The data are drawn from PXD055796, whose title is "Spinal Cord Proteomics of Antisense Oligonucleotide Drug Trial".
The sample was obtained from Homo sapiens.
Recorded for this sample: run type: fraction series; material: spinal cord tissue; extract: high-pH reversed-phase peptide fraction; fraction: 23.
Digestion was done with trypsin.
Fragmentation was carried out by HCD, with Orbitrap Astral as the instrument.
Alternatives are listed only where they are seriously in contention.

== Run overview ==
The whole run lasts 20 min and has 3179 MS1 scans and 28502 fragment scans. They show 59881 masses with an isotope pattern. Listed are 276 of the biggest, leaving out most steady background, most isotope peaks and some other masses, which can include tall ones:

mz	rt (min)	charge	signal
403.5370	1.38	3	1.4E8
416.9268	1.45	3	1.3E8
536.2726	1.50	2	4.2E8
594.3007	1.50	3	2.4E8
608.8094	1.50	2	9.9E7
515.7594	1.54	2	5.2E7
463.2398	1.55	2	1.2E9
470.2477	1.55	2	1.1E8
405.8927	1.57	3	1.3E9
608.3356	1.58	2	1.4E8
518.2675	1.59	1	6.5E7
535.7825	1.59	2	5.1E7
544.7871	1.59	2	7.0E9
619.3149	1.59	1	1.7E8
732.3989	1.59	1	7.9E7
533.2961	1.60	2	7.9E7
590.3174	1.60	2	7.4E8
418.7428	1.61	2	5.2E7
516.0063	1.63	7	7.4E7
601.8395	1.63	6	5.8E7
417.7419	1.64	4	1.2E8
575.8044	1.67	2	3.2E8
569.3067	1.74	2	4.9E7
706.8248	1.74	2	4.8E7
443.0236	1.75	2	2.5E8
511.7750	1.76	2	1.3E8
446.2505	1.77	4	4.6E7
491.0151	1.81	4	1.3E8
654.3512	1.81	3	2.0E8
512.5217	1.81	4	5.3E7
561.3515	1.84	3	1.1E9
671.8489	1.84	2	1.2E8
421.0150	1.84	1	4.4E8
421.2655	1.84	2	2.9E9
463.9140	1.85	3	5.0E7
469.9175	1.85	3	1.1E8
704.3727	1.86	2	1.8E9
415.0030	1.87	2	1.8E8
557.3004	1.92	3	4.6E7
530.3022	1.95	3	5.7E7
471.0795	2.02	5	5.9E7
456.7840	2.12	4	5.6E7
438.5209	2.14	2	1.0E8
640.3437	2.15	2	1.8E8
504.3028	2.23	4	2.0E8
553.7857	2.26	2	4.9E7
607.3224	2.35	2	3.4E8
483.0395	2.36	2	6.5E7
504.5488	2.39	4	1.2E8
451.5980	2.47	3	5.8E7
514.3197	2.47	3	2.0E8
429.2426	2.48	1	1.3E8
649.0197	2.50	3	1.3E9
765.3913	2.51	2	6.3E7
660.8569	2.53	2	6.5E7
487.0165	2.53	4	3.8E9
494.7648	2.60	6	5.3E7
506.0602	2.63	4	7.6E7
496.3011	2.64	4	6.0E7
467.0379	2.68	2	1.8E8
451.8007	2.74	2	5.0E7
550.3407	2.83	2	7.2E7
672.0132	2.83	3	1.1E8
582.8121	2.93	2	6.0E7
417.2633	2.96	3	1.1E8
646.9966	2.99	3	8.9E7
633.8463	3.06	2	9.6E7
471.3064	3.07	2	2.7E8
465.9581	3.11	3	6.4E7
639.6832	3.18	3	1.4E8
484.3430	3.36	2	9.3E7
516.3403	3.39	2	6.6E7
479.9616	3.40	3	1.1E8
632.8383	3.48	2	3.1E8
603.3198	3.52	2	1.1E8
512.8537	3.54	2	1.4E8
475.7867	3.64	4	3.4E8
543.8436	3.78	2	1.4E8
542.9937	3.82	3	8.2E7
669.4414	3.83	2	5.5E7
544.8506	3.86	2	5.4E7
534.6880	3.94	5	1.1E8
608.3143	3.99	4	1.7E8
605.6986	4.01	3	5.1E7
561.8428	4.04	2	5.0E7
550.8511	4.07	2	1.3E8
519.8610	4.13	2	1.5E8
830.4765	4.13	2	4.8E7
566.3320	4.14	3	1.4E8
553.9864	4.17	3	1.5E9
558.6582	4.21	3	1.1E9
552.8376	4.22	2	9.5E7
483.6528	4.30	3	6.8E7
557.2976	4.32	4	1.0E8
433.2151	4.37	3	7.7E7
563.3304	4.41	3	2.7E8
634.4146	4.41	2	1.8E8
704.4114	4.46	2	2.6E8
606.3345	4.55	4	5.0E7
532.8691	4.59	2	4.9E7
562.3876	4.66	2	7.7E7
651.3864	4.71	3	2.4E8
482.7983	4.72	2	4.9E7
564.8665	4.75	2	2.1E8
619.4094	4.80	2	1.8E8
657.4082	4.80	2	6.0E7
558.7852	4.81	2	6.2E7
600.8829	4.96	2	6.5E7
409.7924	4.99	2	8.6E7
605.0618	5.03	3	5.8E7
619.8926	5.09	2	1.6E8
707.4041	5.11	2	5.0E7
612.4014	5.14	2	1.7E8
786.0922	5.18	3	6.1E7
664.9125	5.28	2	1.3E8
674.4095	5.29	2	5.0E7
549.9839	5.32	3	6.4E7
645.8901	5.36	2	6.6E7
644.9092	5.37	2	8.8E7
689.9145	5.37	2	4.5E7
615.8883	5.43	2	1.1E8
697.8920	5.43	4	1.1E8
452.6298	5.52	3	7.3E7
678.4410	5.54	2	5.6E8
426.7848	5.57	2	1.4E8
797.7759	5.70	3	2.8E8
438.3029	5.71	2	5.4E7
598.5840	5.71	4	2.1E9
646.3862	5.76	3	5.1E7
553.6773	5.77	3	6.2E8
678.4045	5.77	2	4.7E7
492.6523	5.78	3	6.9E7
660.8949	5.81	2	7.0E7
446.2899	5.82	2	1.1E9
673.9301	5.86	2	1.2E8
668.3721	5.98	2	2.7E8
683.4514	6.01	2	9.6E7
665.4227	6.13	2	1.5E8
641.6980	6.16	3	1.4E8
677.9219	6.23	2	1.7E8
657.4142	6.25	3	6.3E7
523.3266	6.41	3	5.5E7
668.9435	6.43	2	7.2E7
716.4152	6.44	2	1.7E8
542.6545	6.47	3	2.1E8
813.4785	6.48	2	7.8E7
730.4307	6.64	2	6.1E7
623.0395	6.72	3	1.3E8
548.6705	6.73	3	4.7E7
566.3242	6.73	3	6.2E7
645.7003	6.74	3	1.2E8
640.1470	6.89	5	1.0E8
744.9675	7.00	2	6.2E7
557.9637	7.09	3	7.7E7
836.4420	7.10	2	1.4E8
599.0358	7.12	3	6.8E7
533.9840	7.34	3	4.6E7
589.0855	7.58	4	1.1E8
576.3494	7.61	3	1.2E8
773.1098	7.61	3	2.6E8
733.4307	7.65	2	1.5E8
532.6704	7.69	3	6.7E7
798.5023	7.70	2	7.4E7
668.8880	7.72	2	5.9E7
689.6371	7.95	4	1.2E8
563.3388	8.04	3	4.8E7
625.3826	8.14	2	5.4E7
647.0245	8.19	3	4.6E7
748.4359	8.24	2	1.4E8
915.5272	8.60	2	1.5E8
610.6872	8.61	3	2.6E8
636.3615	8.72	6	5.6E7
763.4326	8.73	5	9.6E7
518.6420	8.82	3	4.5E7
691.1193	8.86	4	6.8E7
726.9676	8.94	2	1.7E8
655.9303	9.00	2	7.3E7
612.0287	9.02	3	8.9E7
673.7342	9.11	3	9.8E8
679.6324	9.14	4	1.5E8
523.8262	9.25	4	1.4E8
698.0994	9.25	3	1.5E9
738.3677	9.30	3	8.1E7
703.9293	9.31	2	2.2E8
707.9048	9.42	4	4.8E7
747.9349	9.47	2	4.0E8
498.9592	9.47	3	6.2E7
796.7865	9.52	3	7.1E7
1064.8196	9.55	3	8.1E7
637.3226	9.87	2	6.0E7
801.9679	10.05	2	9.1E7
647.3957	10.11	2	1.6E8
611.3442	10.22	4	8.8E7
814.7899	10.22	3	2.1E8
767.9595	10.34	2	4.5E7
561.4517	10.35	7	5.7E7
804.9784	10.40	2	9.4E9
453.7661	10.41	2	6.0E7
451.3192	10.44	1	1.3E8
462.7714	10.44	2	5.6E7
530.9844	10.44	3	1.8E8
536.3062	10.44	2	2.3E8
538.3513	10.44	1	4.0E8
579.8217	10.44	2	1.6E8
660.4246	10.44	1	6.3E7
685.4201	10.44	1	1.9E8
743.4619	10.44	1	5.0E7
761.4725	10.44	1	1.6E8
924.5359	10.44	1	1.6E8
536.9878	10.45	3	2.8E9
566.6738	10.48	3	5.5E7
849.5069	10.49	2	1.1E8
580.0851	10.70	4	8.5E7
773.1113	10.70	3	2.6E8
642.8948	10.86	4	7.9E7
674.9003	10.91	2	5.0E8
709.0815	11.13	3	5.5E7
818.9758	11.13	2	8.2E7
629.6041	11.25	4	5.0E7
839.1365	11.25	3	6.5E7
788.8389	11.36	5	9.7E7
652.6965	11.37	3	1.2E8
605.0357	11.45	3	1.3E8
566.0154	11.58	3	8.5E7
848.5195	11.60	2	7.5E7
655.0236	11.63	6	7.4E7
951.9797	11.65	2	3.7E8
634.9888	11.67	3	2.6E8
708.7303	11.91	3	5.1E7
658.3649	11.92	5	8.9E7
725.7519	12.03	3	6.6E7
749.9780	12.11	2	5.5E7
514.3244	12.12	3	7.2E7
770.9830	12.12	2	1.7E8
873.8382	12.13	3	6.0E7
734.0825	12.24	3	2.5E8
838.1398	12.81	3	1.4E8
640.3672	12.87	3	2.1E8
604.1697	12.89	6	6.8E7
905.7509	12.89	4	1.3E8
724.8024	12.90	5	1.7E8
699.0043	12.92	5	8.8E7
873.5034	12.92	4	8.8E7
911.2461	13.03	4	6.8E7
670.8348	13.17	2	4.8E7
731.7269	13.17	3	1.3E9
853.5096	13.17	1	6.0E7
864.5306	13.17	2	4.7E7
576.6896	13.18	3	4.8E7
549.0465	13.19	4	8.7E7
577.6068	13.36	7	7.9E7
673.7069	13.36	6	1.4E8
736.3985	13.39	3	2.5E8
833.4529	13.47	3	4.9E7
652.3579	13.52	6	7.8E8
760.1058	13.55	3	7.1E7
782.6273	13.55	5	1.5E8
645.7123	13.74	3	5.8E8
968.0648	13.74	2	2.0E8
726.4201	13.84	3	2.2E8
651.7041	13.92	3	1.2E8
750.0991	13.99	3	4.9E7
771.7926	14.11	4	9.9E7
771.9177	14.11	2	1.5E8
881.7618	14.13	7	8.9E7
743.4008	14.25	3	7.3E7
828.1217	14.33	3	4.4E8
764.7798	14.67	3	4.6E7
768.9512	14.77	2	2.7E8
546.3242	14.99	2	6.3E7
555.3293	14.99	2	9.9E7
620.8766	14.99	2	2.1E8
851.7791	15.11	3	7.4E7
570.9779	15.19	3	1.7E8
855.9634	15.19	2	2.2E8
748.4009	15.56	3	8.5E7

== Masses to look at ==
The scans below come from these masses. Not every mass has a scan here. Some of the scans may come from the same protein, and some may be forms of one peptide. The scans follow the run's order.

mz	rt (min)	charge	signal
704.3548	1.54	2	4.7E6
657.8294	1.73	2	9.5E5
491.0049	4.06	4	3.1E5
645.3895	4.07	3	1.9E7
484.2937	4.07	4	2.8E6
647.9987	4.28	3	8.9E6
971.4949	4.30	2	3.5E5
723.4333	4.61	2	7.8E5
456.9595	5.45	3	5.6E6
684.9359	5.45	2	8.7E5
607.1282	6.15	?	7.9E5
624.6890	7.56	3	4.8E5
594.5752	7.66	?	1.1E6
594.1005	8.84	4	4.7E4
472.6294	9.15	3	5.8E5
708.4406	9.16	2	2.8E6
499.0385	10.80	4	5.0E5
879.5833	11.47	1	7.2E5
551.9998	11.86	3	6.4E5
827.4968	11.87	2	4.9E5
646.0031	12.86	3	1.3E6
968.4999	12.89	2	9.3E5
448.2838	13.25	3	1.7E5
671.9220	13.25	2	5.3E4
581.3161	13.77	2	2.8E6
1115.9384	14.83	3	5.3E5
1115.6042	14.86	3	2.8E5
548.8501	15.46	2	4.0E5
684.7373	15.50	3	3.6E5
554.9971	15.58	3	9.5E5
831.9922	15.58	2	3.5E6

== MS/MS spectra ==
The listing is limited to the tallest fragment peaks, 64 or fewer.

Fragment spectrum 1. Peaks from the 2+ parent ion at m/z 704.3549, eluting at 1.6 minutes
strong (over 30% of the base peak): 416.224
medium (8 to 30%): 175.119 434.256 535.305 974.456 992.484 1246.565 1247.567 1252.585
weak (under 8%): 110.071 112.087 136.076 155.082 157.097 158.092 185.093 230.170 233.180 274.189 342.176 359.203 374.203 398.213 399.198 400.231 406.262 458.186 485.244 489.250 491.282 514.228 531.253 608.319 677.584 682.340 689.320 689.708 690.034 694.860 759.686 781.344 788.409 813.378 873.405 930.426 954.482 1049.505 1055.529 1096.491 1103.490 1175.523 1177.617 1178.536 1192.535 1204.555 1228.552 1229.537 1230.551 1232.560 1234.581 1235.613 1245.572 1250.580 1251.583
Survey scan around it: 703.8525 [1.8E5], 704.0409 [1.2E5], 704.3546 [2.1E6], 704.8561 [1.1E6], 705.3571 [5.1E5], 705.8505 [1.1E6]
Rank 1: [TMTpro]-ETPSSAN[Deamidated]GPSR (confidence 99%)
Source protein: BAG family molecular chaperone regulator 3 (BAG3, O95817)
Peak labels:
416.224: y(4)
992.484: b(7)
175.119: y(1)
434.256: b(1)
535.305: b(2)
974.456: y(10)
873.405: y(9)
399.198: y(4)-NH3
398.213: y(4)-H2O
1049.505: b(8)
112.087: Imm-R-NH3
531.253: y(5)
514.228: y(5)-NH3
342.176: y(3)-NH3
689.320: y(7)
458.186: internal PSSAN[Deamidated]
788.409: b(5)-H2O
155.082: internal GP
359.203: y(3)
185.093: internal PS
157.097: internal PS-CO
158.092: y(1)-NH3
406.262: a(1)

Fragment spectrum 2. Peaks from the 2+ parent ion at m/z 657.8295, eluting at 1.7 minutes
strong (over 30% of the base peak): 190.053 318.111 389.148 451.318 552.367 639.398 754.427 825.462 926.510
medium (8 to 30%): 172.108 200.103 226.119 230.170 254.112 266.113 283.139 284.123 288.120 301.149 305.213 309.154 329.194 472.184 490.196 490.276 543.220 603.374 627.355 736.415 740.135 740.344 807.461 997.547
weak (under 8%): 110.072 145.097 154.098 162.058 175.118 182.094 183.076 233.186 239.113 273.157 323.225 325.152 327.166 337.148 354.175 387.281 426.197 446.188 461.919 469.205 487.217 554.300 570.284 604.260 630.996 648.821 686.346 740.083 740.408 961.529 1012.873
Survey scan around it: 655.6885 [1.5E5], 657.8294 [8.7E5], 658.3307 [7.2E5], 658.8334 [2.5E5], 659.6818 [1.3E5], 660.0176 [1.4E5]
Rank 1: [Acetyl]-M[Oxidation]QATADSTK[TMTpro] (confidence 99%)
Source protein: Isoform RTN1-C of Reticulon-1 (RTN1, Q16799-3)
Peak labels:
190.053: b(1)
318.111: b(2)
639.398: y(3)
451.318: y(1)
389.148: b(3)
552.367: y(2)
825.462: y(5)
754.427: y(4)
926.510: y(6)
283.139: internal QAT-H2O
200.103: internal QA
736.415: y(4)-H2O
472.184: b(4)-H2O
172.108: internal QA-CO
301.149: internal QAT
490.196: b(4)
254.112: b(2)-CH4SO
543.220: b(5)-H2O
997.547: y(7)
288.120: internal TAD
490.276: y(7)-H2O 2+
305.213: whole tag
325.152: b(3)-CH4SO
426.197: b(4)-CH4SO
162.058: a(1)
554.300: y(8)-H2O 2+
648.821: parent-H2O 2+

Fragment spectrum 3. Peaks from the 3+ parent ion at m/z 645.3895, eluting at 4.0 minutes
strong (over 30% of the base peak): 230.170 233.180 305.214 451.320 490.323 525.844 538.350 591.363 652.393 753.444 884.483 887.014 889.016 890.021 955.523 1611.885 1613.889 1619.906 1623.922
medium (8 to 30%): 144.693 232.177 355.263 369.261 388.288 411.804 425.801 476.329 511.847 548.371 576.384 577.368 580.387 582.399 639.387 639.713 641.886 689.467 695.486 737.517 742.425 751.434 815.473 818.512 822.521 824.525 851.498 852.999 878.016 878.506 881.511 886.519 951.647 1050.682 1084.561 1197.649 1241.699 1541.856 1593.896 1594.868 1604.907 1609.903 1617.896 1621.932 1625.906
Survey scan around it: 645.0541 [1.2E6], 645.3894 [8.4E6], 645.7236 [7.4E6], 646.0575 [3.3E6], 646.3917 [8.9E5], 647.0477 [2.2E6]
Rank 1: [TMTpro]-K[TMTpro]LEAMTNSK[TMTpro] (confidence 99%)
Source protein: Vinculin (VCL, P18206)
Peak labels:
490.323: b(3) 2+
525.844: b(4) 2+
451.320: y(1)
305.214: whole tag
652.393: y(3)
955.523: y(6)
884.483: y(5)
753.444: y(4)
538.350: y(2)
591.363: b(5) 2+
369.261: b(1) 2+
1197.649: y(8)
425.801: b(2) 2+
737.517: b(1)
742.425: b(8) 2+
639.713: parent-NH3 3+
641.886: b(6) 2+
1084.561: y(7)
951.647: a(3)
1050.682: b(4)
639.387: parent-H2O 3+

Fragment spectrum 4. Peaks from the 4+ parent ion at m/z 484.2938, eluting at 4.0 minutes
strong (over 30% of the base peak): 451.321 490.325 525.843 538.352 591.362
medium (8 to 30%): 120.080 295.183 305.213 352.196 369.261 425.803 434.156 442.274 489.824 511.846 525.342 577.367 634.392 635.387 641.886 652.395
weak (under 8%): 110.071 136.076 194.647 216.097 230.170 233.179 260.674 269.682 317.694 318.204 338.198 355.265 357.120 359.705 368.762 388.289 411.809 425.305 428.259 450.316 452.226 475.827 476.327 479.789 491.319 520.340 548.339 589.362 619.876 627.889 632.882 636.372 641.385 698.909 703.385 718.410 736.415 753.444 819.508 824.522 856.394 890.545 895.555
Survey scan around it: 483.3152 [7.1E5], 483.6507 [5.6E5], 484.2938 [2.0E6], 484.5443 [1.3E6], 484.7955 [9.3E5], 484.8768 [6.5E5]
Same neutral mass as scan 3, in a different charge state and at about the same time. Recurring here: that scan's b(3) 2+, b(4) 2+, b(5) 2+, b(6) 2+, y(1), y(2), y(3) and y(4).
Rank 1: [TMTpro]-K[TMTpro]LEAMTNSK[TMTpro] (confidence 99%)
Source protein: Vinculin (VCL, P18206)
Peak labels:
525.843: b(4) 2+
490.325: b(3) 2+
591.362: b(5) 2+
538.352: y(2)
451.321: y(1)
425.803: b(2) 2+
652.395: y(3)
369.261: b(1) 2+
305.213: whole tag
641.886: b(6) 2+
634.392: y(3)-H2O
632.882: b(6)-H2O 2+
736.415: y(4)-NH3
698.909: b(7) 2+
216.097: internal TN
260.674: y(2)-H2O 2+
520.340: y(2)-H2O
269.682: y(2) 2+
317.694: y(3)-H2O 2+
753.444: y(4)
479.789: parent-H2O 4+

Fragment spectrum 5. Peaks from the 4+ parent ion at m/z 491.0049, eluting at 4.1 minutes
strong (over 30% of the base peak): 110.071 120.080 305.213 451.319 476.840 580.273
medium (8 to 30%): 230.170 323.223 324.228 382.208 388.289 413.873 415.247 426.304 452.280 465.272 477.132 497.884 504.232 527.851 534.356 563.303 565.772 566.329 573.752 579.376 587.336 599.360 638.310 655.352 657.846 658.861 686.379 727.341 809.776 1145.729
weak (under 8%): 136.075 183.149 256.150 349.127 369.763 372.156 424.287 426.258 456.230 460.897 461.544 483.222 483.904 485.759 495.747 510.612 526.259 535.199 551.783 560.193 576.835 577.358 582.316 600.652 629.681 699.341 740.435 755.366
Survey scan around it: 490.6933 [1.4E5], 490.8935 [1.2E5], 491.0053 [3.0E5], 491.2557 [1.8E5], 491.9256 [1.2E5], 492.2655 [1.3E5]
Rank 1: [TMTpro]-FFSHFC[Carbamidomethyl]HDQK[TMTpro] (confidence 99%)
Source protein: Leucine--tRNA ligase, mitochondrial (LARS2, Q15031)
Peak labels:
110.071: Imm-H
120.080: Imm-F
451.319: y(1)
305.213: whole tag
686.379: b(3)
452.280: b(1)
638.310: y(7) 2+
504.232: b(9) 3+
565.772: b(6) 2+
579.376: y(2)
560.193: internal FC[Carbamidomethyl]HD
755.366: y(9) 2+
424.287: a(1)
461.544: b(8) 3+
485.759: b(5) 2+

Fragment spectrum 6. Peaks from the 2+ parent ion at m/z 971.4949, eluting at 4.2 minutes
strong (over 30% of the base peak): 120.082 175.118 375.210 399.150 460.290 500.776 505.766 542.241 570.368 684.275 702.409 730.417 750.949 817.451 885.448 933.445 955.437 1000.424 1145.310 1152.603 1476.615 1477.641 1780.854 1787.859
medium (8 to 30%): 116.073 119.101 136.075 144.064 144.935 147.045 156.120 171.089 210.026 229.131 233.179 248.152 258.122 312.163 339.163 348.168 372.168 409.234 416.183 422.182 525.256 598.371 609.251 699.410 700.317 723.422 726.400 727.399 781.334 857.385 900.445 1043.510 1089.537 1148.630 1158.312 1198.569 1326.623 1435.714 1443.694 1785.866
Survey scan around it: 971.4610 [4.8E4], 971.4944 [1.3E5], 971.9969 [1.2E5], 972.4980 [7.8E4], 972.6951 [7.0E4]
Rank 1: [TMTpro]-GHVEPGEDDLETALR (confidence 99%)
Source protein: Bis(5'-nucleosyl)-tetraphosphatase [asymmetrical] (NUDT2, P50583)
Peak labels:
175.118: y(1)
702.409: y(6)
570.368: a(3)
817.451: y(7)
399.150: internal PGED
460.290: y(4)
505.766: b(7) 2+
699.410: a(4)
1443.694: y(13)
598.371: b(3)
1198.569: y(11)-NH3
727.399: b(4)
1326.623: y(12)-H2O
1043.510: y(9)-H2O

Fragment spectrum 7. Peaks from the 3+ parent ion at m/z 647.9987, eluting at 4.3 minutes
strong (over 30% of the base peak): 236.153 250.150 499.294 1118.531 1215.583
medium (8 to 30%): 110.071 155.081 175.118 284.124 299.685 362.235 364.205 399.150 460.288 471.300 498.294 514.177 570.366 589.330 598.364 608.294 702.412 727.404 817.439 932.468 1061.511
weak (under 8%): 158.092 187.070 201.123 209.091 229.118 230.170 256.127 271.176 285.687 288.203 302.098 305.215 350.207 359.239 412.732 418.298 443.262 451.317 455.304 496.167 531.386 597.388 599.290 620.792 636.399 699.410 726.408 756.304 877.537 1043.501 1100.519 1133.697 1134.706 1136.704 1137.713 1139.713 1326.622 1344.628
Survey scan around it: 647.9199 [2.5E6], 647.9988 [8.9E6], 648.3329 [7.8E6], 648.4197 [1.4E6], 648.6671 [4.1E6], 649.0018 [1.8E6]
The same neutral mass as scan 6, at another charge and at about the same time. The peaks in common include that scan's b(3), b(4), y(1), y(4), y(6) and y(7).
Rank 1: [TMTpro]-GHVEPGEDDLETALR (confidence 99%)
Source protein: Bis(5'-nucleosyl)-tetraphosphatase [asymmetrical] (NUDT2, P50583)
Peak labels:
499.294: b(2)
1215.583: y(11)
250.150: b(2) 2+
1118.531: y(10)
727.404: b(4)
702.412: y(6)
817.439: y(7)
364.205: b(4) 2+
932.468: y(8)
362.235: b(1)
598.364: b(3)
175.118: y(1)
299.685: b(3) 2+
471.300: a(2)
589.330: y(5)
460.288: y(4)
155.081: internal PG
608.294: y(11) 2+
1061.511: y(9)
110.071: Imm-H
570.366: a(3)
514.177: internal PGEDD
284.124: internal EPG
399.150: internal PGED
699.410: a(4)
1326.622: y(12)-H2O
305.215: whole tag
620.792: b(9) 2+
1344.628: y(12)
359.239: y(3)
1100.519: y(10)-H2O
158.092: y(1)-NH3
229.118: internal VE
187.070: internal GE
599.290: y(11)-H2O 2+
412.732: b(5) 2+
201.123: internal VE-CO
271.176: y(2)-NH3
288.203: y(2)
443.262: y(4)-NH3
302.098: internal GED
1043.501: y(9)-H2O

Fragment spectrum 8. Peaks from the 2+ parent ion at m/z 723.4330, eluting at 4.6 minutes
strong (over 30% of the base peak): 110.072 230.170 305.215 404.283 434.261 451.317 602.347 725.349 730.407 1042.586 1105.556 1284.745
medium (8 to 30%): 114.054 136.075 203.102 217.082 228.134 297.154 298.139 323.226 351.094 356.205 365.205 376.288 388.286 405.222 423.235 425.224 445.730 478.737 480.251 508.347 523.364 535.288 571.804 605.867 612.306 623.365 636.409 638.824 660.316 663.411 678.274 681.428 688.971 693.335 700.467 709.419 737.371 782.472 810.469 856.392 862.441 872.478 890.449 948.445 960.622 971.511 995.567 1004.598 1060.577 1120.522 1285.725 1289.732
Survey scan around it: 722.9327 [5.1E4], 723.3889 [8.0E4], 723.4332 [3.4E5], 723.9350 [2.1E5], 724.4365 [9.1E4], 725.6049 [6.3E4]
Rank 1: [TMTpro]-VFGTTAGGK[TMTpro] (confidence 98%)
Source protein: Hamartin (TSC1, Q92574)
Peak labels:
404.283: b(1)
305.215: whole tag
451.317: y(1)
1042.586: y(8)
810.469: b(5)
636.409: y(4)
523.364: a(2)
709.419: b(4)
995.567: b(8)
376.288: a(1)
508.347: y(2)
681.428: a(4)
782.472: a(5)

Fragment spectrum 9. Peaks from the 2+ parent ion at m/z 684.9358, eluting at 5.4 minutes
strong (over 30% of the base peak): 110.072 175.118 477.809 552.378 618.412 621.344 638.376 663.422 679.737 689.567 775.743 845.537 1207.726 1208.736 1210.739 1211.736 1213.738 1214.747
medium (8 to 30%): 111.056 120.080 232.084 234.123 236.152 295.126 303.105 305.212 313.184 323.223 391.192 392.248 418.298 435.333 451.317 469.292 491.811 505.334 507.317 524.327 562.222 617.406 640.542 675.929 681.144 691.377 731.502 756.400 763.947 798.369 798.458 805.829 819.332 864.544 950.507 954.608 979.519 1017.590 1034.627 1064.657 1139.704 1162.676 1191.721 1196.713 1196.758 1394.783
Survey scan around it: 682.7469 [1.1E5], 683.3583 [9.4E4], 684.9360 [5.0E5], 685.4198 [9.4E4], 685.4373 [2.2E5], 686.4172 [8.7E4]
Rank 1: [TMTpro]-SIILNHVIR (confidence 99%)
Source protein: Engulfment and cell motility protein 2 (ELMO2, Q96JJ3)
Peak labels:
845.537: b(5)
110.072: Imm-H
175.118: y(1)
621.344: y(5)-NH3
638.376: y(5)
618.412: b(3)
675.929: parent-H2O 2+
491.811: b(6) 2+
505.334: b(2)
524.327: y(4)
392.248: b(1)
731.502: b(4)
864.544: y(7)
1064.657: b(7)-NH3

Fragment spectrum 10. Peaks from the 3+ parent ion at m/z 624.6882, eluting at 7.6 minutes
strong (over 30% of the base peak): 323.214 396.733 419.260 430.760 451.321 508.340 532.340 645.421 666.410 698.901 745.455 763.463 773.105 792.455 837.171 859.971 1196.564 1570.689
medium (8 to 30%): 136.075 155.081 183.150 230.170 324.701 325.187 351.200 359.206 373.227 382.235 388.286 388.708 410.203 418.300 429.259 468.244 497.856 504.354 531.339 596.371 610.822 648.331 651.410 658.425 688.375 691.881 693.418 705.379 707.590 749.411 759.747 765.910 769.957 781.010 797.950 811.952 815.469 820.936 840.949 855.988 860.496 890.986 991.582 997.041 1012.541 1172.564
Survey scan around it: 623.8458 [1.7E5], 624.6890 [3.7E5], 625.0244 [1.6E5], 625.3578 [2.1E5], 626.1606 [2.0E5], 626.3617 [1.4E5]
Rank 1: [TMTpro]-NILM[Oxidation]YGPPGTGK[TMTpro] (confidence 99%)
Source protein: ATPase family AAA domain-containing protein 3A (ATAD3A, Q9NVI7)
Peak labels:
532.340: b(2)
645.421: b(3)
763.463: y(5)
430.760: y(6) 2+
419.260: b(1)
792.455: b(4)
745.455: y(5)-H2O
451.321: y(1)
508.340: y(2)
666.410: y(4)
324.701: y(4)-H2O 2+
136.075: Imm-Y
373.227: y(5)-H2O 2+
410.203: internal PPGTG
504.354: a(2)
155.081: internal GP
1012.541: b(6)
382.235: y(5) 2+

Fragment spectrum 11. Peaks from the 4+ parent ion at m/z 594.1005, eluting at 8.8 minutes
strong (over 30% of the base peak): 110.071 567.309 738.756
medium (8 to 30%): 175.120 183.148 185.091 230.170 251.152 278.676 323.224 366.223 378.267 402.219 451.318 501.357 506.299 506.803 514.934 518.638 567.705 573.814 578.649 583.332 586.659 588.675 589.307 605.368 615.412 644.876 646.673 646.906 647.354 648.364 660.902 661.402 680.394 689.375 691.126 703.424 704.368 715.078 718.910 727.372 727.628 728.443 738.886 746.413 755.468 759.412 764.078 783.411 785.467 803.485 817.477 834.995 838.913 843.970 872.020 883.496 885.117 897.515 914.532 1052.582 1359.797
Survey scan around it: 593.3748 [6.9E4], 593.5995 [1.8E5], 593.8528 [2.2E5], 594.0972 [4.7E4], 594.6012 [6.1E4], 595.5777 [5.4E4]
Rank 1: [TMTpro]-AGEQLAPFLPQLVPRLYR picked at isotope +1 (confidence 35%)
Source protein: Proteasome adapter and scaffold protein ECM29 (ECPAS, Q5VYK3), if the peptide is right
Peak labels:
785.467: y(13) 2+
803.485: y(6)
897.515: y(15)-NH3 2+
175.120: y(1)

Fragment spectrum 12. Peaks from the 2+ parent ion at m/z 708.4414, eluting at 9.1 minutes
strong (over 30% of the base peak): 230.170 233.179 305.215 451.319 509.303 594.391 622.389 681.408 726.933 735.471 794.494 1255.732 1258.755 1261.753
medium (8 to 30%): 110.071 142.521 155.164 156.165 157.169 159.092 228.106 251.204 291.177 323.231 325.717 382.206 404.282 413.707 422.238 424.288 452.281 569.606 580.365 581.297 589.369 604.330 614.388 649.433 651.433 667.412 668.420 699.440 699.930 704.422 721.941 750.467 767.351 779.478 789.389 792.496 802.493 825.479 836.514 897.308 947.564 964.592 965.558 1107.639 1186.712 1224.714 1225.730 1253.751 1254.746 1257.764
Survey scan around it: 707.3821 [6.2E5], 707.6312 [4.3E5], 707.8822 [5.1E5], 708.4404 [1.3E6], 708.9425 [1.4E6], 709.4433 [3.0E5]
Rank 1: [TMTpro]-FGILTEK[TMTpro] (confidence 99%)
Source protein: Electron transfer flavoprotein-ubiquinone oxidoreductase, mitochondrial (ETFDH, Q16134)
Peak labels:
509.303: b(2)
622.389: b(3)
305.215: whole tag
735.471: b(4)
681.408: y(3)
794.494: y(4)
451.319: y(1)
594.391: a(3)
964.592: y(6)
699.440: parent-H2O 2+
580.365: y(2)
965.558: b(6)
452.281: b(1)
424.288: a(1)
947.564: b(6)-H2O
836.514: b(5)
699.930: parent-NH3 2+

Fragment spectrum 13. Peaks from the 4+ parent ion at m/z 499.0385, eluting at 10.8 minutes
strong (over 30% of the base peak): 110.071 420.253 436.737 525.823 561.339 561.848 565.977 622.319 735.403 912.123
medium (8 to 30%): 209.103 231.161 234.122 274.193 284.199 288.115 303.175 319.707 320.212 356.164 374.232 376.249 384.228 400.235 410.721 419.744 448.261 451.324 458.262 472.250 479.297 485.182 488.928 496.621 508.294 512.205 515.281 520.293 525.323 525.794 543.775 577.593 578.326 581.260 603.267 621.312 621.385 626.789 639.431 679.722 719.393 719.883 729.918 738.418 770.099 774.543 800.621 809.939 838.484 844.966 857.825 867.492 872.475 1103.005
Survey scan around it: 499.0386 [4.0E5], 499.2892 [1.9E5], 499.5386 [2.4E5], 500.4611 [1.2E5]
Rank 1: [TMTpro]-AMDLHAVLAELPRPR (confidence 99%)
Source protein: Nuclear receptor-binding protein 2 (NRBP2, Q9NSY0)
Peak labels:
110.071: Imm-H
622.319: b(3)
561.339: y(10) 2+
525.823: y(9) 2+
735.403: b(4)
436.737: b(5) 2+
420.253: y(11) 3+
525.323: y(4)
872.475: b(5)
376.249: b(1)
319.707: y(5) 2+
508.294: y(4)-NH3
384.228: y(6) 2+
209.103: internal HA
838.484: y(7)
419.744: y(7) 2+
578.326: b(8) 2+
479.297: a(2)
472.250: b(6) 2+
621.385: y(5)-NH3

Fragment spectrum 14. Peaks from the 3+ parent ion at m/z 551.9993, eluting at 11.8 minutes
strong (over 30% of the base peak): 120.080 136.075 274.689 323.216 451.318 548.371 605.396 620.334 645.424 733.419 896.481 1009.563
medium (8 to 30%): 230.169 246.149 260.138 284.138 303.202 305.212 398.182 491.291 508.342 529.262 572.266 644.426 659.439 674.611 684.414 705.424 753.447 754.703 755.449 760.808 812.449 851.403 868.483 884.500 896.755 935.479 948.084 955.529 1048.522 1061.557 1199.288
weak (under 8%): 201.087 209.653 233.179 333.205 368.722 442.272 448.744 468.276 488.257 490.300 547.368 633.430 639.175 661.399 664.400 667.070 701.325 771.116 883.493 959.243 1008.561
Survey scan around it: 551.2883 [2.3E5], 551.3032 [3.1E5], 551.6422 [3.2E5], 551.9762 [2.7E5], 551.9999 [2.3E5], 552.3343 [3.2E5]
Rank 1: [TMTpro]-WELYIPPK[TMTpro] (confidence 99%)
Source protein: 1,4-alpha-glucan-branching enzyme (GBE1, Q04446)
Peak labels:
136.075: Imm-Y
1009.563: b(5)
548.371: y(2)
645.424: y(3)
733.419: b(3)
451.318: y(1)
323.216: y(3) 2+
620.334: b(2)
896.481: b(4)
274.689: y(2) 2+
868.483: a(4)
491.291: b(1)
705.424: a(3)
305.212: whole tag

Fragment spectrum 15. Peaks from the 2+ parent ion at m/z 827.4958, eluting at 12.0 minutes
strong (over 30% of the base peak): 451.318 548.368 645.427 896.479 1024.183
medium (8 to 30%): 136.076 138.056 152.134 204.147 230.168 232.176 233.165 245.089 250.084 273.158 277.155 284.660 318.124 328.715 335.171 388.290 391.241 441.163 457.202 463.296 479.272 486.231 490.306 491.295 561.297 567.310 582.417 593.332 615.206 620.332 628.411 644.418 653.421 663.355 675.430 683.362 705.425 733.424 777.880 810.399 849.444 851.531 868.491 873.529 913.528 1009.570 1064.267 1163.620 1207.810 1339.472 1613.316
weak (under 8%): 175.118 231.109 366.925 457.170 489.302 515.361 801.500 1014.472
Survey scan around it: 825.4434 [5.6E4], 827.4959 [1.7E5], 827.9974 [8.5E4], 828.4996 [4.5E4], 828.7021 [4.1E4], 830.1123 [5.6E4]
The same neutral mass as scan 14, at another charge and at about the same time. Recurring here: that scan's b(1), b(2), b(3), b(4), b(5), y(1), y(2) and y(3).
Rank 1: [TMTpro]-WELYIPPK[TMTpro] (confidence 99%)
Source protein: 1,4-alpha-glucan-branching enzyme (GBE1, Q04446)
Peak labels:
645.427: y(3)
896.479: b(4)
451.318: y(1)
548.368: y(2)
620.332: b(2)
733.424: b(3)
705.425: a(3)
1009.570: b(5)
491.295: b(1)
463.296: a(1)
868.491: a(4)
136.076: Imm-Y
628.411: y(3)-NH3

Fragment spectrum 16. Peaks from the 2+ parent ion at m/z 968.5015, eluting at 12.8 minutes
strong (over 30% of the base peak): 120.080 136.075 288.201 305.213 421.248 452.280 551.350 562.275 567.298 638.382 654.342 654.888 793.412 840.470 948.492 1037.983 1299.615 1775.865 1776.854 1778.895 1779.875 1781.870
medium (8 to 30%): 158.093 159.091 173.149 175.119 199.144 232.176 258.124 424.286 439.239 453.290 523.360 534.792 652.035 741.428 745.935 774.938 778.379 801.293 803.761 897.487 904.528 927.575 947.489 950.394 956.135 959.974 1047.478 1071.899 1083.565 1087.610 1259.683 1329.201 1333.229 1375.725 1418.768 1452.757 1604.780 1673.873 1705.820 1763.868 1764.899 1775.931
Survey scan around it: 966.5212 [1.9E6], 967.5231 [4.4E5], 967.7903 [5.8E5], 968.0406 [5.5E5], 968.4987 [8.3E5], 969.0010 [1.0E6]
Rank 1: [TMTpro]-FVSPLYFTDC[Carbamidomethyl]NLR (confidence 99%)
Source protein: Alpha-mannosidase 2C1 (MAN2C1, Q9NTJ4)
Peak labels:
562.275: y(4)
551.350: b(2)
638.382: b(3)
452.280: b(1)
305.213: whole tag
120.080: Imm-F
136.075: Imm-Y
288.201: y(2)
175.119: y(1)
424.286: a(1)
158.093: y(1)-NH3
1259.683: b(8)
959.974: parent-NH3 2+
523.360: a(2)

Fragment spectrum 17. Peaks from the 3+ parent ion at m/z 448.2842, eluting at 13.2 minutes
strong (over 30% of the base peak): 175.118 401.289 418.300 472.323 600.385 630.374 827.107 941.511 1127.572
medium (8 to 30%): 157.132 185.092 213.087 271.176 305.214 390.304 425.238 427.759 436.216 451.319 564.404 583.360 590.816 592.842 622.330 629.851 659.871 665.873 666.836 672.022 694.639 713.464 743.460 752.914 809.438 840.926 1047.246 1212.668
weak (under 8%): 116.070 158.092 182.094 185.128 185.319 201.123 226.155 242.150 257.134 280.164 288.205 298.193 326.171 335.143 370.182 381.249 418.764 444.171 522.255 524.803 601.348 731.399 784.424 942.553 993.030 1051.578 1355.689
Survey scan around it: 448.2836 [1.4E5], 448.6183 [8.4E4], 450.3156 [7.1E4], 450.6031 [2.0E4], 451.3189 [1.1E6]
Rank 1: [TMTpro]-LPDLQAILR (confidence 99%)
Source protein: NCK-interacting protein with SH3 domain (NCKIPSD, Q9NZQ3)
Peak labels:
630.374: b(3)
418.300: b(1)
472.323: y(4)
600.385: y(5)
175.118: y(1)
401.289: y(3)
743.460: b(4)
305.214: whole tag
213.087: internal PD
271.176: y(2)-NH3
583.360: y(5)-NH3
390.304: a(1)
157.132: internal AI-CO
185.092: internal PD-CO
713.464: y(6)
185.128: internal AI
942.553: b(6)
288.205: y(2)
242.150: internal LQ
326.171: internal PDL
158.092: y(1)-NH3

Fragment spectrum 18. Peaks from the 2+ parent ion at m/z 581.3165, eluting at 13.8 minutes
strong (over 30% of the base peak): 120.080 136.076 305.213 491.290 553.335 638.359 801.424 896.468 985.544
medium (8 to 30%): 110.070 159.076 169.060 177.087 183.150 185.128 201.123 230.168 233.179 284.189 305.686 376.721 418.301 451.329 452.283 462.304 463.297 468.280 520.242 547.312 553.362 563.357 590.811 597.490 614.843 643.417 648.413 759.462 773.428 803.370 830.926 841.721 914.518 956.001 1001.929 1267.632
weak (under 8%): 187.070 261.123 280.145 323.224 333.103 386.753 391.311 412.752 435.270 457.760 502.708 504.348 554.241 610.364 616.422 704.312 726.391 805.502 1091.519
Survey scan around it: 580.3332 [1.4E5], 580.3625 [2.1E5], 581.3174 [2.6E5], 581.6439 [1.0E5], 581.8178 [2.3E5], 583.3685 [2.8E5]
Rank 1: [TMTpro]-WFYIASA (confidence 90%)
Source protein: Alpha-1-acid glycoprotein 2 (ORM2, P19652) (or a close relative)
Peak labels:
638.359: b(2)
801.424: b(3)
136.076: Imm-Y
491.290: b(1)
305.213: whole tag
120.080: Imm-F
985.544: b(5)
177.087: y(2)
914.518: b(4)
773.428: a(3)
463.297: a(1)
159.076: y(2)-H2O
185.128: internal IA
610.364: a(2)

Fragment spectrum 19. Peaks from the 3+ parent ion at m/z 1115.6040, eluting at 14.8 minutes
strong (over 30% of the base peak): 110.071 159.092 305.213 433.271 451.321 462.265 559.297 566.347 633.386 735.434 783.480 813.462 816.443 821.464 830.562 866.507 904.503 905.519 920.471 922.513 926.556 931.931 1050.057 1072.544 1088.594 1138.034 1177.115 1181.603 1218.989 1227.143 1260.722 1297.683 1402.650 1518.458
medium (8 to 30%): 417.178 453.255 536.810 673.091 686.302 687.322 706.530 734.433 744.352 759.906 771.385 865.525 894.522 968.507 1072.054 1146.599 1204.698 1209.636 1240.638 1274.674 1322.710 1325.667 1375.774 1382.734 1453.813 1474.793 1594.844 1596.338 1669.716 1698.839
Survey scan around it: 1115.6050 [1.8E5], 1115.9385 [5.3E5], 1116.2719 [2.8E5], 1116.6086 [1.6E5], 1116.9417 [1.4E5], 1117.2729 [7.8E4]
Rank 1: [TMTpro]-QTVTSTPC[Carbamidomethyl]WIELHLNGPLQWLDK[TMTpro] (confidence 90%)
Source protein: Mothers against decapentaplegic homolog 2 (SMAD2, Q15796) (or a close relative)
Peak labels:
110.071: Imm-H
451.321: y(1)
305.213: whole tag
922.513: b(6)
821.464: b(5)
159.092: Imm-W
1260.722: y(8)
566.347: y(2)
904.503: b(6)-H2O
920.471: b(13)-H2O 2+
633.386: b(3)
433.271: b(1)
894.522: a(6)
734.433: b(4)
1240.638: b(19) 2+

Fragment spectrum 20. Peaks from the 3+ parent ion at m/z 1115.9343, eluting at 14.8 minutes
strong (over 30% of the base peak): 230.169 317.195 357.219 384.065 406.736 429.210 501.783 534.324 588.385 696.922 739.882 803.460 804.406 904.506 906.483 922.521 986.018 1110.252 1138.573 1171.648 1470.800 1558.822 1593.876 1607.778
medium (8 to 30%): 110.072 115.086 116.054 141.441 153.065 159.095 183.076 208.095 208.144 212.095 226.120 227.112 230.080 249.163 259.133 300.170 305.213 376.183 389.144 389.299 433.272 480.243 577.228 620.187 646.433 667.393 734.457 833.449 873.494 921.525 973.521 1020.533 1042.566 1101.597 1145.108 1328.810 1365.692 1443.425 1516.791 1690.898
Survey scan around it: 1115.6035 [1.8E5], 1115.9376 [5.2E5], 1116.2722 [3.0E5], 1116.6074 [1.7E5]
Rank 1: [TMTpro]-QTVTSTPC[Carbamidomethyl]WIELHLNGPLQWLDK[TMTpro] picked at isotope +1 (confidence 25%); [TMTpro]-QTVTSTPC[Carbamidomethyl]WIELHLN[Deamidated]GPLQWLDK[TMTpro] (confidence 20%)
Source protein: Mothers against decapentaplegic homolog 2 (SMAD2, Q15796) (or a close relative), if the peptide is right
Peak labels under the best match:
904.506: b(6)-H2O
534.324: b(2)
922.521: b(6)
1470.800: y(10)-NH3
803.460: b(5)-H2O
986.018: b(14) 2+
1607.778: b(11)
1365.692: b(9)
159.095: Imm-W
110.072: Imm-H
433.272: b(1)
305.213: whole tag

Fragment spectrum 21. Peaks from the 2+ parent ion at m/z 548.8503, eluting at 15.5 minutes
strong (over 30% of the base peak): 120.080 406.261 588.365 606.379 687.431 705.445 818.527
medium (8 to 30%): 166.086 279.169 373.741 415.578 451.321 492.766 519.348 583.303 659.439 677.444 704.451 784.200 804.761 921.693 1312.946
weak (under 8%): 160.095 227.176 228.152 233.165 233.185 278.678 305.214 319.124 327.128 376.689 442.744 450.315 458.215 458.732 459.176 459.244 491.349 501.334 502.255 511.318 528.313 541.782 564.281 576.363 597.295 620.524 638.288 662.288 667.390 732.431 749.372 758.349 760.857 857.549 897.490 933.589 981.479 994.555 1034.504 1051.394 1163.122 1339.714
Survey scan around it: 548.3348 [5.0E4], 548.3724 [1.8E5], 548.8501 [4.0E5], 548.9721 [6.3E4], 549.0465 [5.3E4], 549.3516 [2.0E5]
Rank 1: [TMTpro]-TISVILF (confidence 99%)
Source protein: Guanine nucleotide-binding protein G(s) subunit alpha isoforms short (GNAS, P63092)
Peak labels:
705.445: b(4)
588.365: b(3)-H2O
606.379: b(3)
818.527: b(5)
120.080: Imm-F
687.431: b(4)-H2O
406.261: b(1)
519.348: b(2)
279.169: y(2)
166.086: y(1)
305.214: whole tag
501.334: b(2)-H2O
227.176: internal IL
491.349: a(2)

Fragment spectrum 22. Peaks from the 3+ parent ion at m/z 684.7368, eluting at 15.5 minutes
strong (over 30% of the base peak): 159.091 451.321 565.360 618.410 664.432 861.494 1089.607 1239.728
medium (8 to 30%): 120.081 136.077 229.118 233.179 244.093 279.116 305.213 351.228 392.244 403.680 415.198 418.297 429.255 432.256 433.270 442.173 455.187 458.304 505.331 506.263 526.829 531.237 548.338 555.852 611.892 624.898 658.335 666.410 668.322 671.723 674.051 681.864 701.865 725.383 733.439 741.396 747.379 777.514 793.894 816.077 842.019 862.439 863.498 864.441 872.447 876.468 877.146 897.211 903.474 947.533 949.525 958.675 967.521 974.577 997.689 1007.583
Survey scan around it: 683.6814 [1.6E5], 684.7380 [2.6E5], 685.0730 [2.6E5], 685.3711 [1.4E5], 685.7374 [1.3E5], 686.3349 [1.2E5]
Rank 1: [TMTpro]-SILDQLDWIVNK[TMTpro] (confidence 99%)
Source protein: Origin recognition complex subunit 2 (ORC2, Q13416)
Peak labels:
159.091: Imm-W
1089.607: b(7)
861.494: b(5)
664.432: y(3)
565.360: y(2)
618.410: b(3)
451.321: y(1)
505.331: b(2)
733.439: b(4)
974.577: b(6)
229.118: internal LD
244.093: internal DQ
777.514: y(4)
305.213: whole tag
392.244: b(1)
548.338: y(2)-NH3
415.198: internal LDW

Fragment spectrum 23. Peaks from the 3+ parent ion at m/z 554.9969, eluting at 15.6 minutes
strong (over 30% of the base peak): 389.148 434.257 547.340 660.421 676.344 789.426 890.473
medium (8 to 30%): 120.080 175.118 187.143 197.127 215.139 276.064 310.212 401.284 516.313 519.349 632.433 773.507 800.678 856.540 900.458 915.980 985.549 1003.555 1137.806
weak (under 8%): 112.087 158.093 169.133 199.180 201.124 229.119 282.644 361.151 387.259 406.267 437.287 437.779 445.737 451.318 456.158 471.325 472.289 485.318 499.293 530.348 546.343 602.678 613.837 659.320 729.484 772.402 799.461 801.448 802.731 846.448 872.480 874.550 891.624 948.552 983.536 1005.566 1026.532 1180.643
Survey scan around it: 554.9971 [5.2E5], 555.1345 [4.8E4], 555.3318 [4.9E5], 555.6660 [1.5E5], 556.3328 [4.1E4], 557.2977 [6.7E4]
Rank 1: [TMTpro]-ELILTLC[Carbamidomethyl]DLIR (confidence 99%)
Source protein: Enoyl-[acyl-carrier-protein] reductase, mitochondrial (MECR, Q9BV79)
Peak labels:
676.344: y(5)
547.340: b(2)
660.421: b(3)
434.257: b(1)
890.473: y(7)
789.426: y(6)
389.148: internal LC[Carbamidomethyl]D
175.118: y(1)
187.143: internal LT-CO
1003.555: y(8)
401.284: y(3)
519.349: a(2)
856.540: b(5)-H2O
516.313: y(4)
632.433: a(3)
985.549: y(8)-H2O
215.139: internal LT
276.064: internal C[Carbamidomethyl]D
773.507: b(4)
197.127: internal LT-H2O
874.550: b(5)
659.320: y(5)-NH3
445.737: y(7) 2+
229.119: internal DL
112.087: Imm-R-NH3
772.402: y(6)-NH3
201.124: internal DL-CO
158.093: y(1)-NH3

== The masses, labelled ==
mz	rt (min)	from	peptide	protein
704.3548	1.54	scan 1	[TMTpro]-ETPSSAN[Deamidated]GPSR	BAG3
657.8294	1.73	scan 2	[Acetyl]-M[Oxidation]QATADSTK[TMTpro]	RTN1
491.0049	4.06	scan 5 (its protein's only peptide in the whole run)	[TMTpro]-FFSHFC[Carbamidomethyl]HDQK[TMTpro]	LARS2 (rests on one peptide)
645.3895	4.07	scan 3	[TMTpro]-K[TMTpro]LEAMTNSK[TMTpro]	VCL
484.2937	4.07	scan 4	[TMTpro]-K[TMTpro]LEAMTNSK[TMTpro]	VCL
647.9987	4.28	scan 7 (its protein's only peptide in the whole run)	[TMTpro]-GHVEPGEDDLETALR	NUDT2 (rests on one peptide)
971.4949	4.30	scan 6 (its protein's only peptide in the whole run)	[TMTpro]-GHVEPGEDDLETALR	NUDT2 (rests on one peptide)
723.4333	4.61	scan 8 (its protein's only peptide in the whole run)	[TMTpro]-VFGTTAGGK[TMTpro]	TSC1 (rests on one peptide)
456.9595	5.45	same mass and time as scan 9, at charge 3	[TMTpro]-SIILNHVIR	ELMO2
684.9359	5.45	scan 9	[TMTpro]-SIILNHVIR	ELMO2
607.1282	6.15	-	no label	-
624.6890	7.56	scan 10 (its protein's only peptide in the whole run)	[TMTpro]-NILM[Oxidation]YGPPGTGK[TMTpro]	ATAD3A (rests on one peptide)
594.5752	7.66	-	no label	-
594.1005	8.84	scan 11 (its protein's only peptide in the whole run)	[TMTpro]-AGEQLAPFLPQLVPRLYR picked at isotope +1 (only a guess)	ECPAS, if the peptide is right (rests on one peptide)
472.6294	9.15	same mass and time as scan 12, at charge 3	[TMTpro]-FGILTEK[TMTpro]	ETFDH
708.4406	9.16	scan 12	[TMTpro]-FGILTEK[TMTpro]	ETFDH
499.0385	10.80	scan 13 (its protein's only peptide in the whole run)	[TMTpro]-AMDLHAVLAELPRPR	NRBP2 (rests on one peptide)
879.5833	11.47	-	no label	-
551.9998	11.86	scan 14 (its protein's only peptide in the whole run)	[TMTpro]-WELYIPPK[TMTpro]	GBE1 (rests on one peptide)
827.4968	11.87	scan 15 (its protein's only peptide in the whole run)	[TMTpro]-WELYIPPK[TMTpro]	GBE1 (rests on one peptide)
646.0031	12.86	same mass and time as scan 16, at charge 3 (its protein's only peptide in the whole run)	[TMTpro]-FVSPLYFTDC[Carbamidomethyl]NLR	MAN2C1 (rests on one peptide)
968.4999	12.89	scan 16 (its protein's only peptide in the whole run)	[TMTpro]-FVSPLYFTDC[Carbamidomethyl]NLR	MAN2C1 (rests on one peptide)
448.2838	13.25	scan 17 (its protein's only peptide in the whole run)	[TMTpro]-LPDLQAILR	NCKIPSD (rests on one peptide)
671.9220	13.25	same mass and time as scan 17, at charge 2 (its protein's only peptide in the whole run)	[TMTpro]-LPDLQAILR	NCKIPSD (rests on one peptide)
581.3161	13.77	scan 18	[TMTpro]-WFYIASA	ORM2 (or a close relative)
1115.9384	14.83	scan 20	[TMTpro]-QTVTSTPC[Carbamidomethyl]WIELHLNGPLQWLDK[TMTpro] picked at isotope +1 (only a guess)	SMAD2 (or a close relative), if the peptide is right
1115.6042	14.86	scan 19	[TMTpro]-QTVTSTPC[Carbamidomethyl]WIELHLNGPLQWLDK[TMTpro]	SMAD2 (or a close relative)
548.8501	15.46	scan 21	[TMTpro]-TISVILF	GNAS
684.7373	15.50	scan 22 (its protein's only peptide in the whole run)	[TMTpro]-SILDQLDWIVNK[TMTpro]	ORC2 (rests on one peptide)
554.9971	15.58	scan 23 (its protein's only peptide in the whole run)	[TMTpro]-ELILTLC[Carbamidomethyl]DLIR	MECR (rests on one peptide)
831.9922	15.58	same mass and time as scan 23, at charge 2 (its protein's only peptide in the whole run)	[TMTpro]-ELILTLC[Carbamidomethyl]DLIR	MECR (rests on one peptide)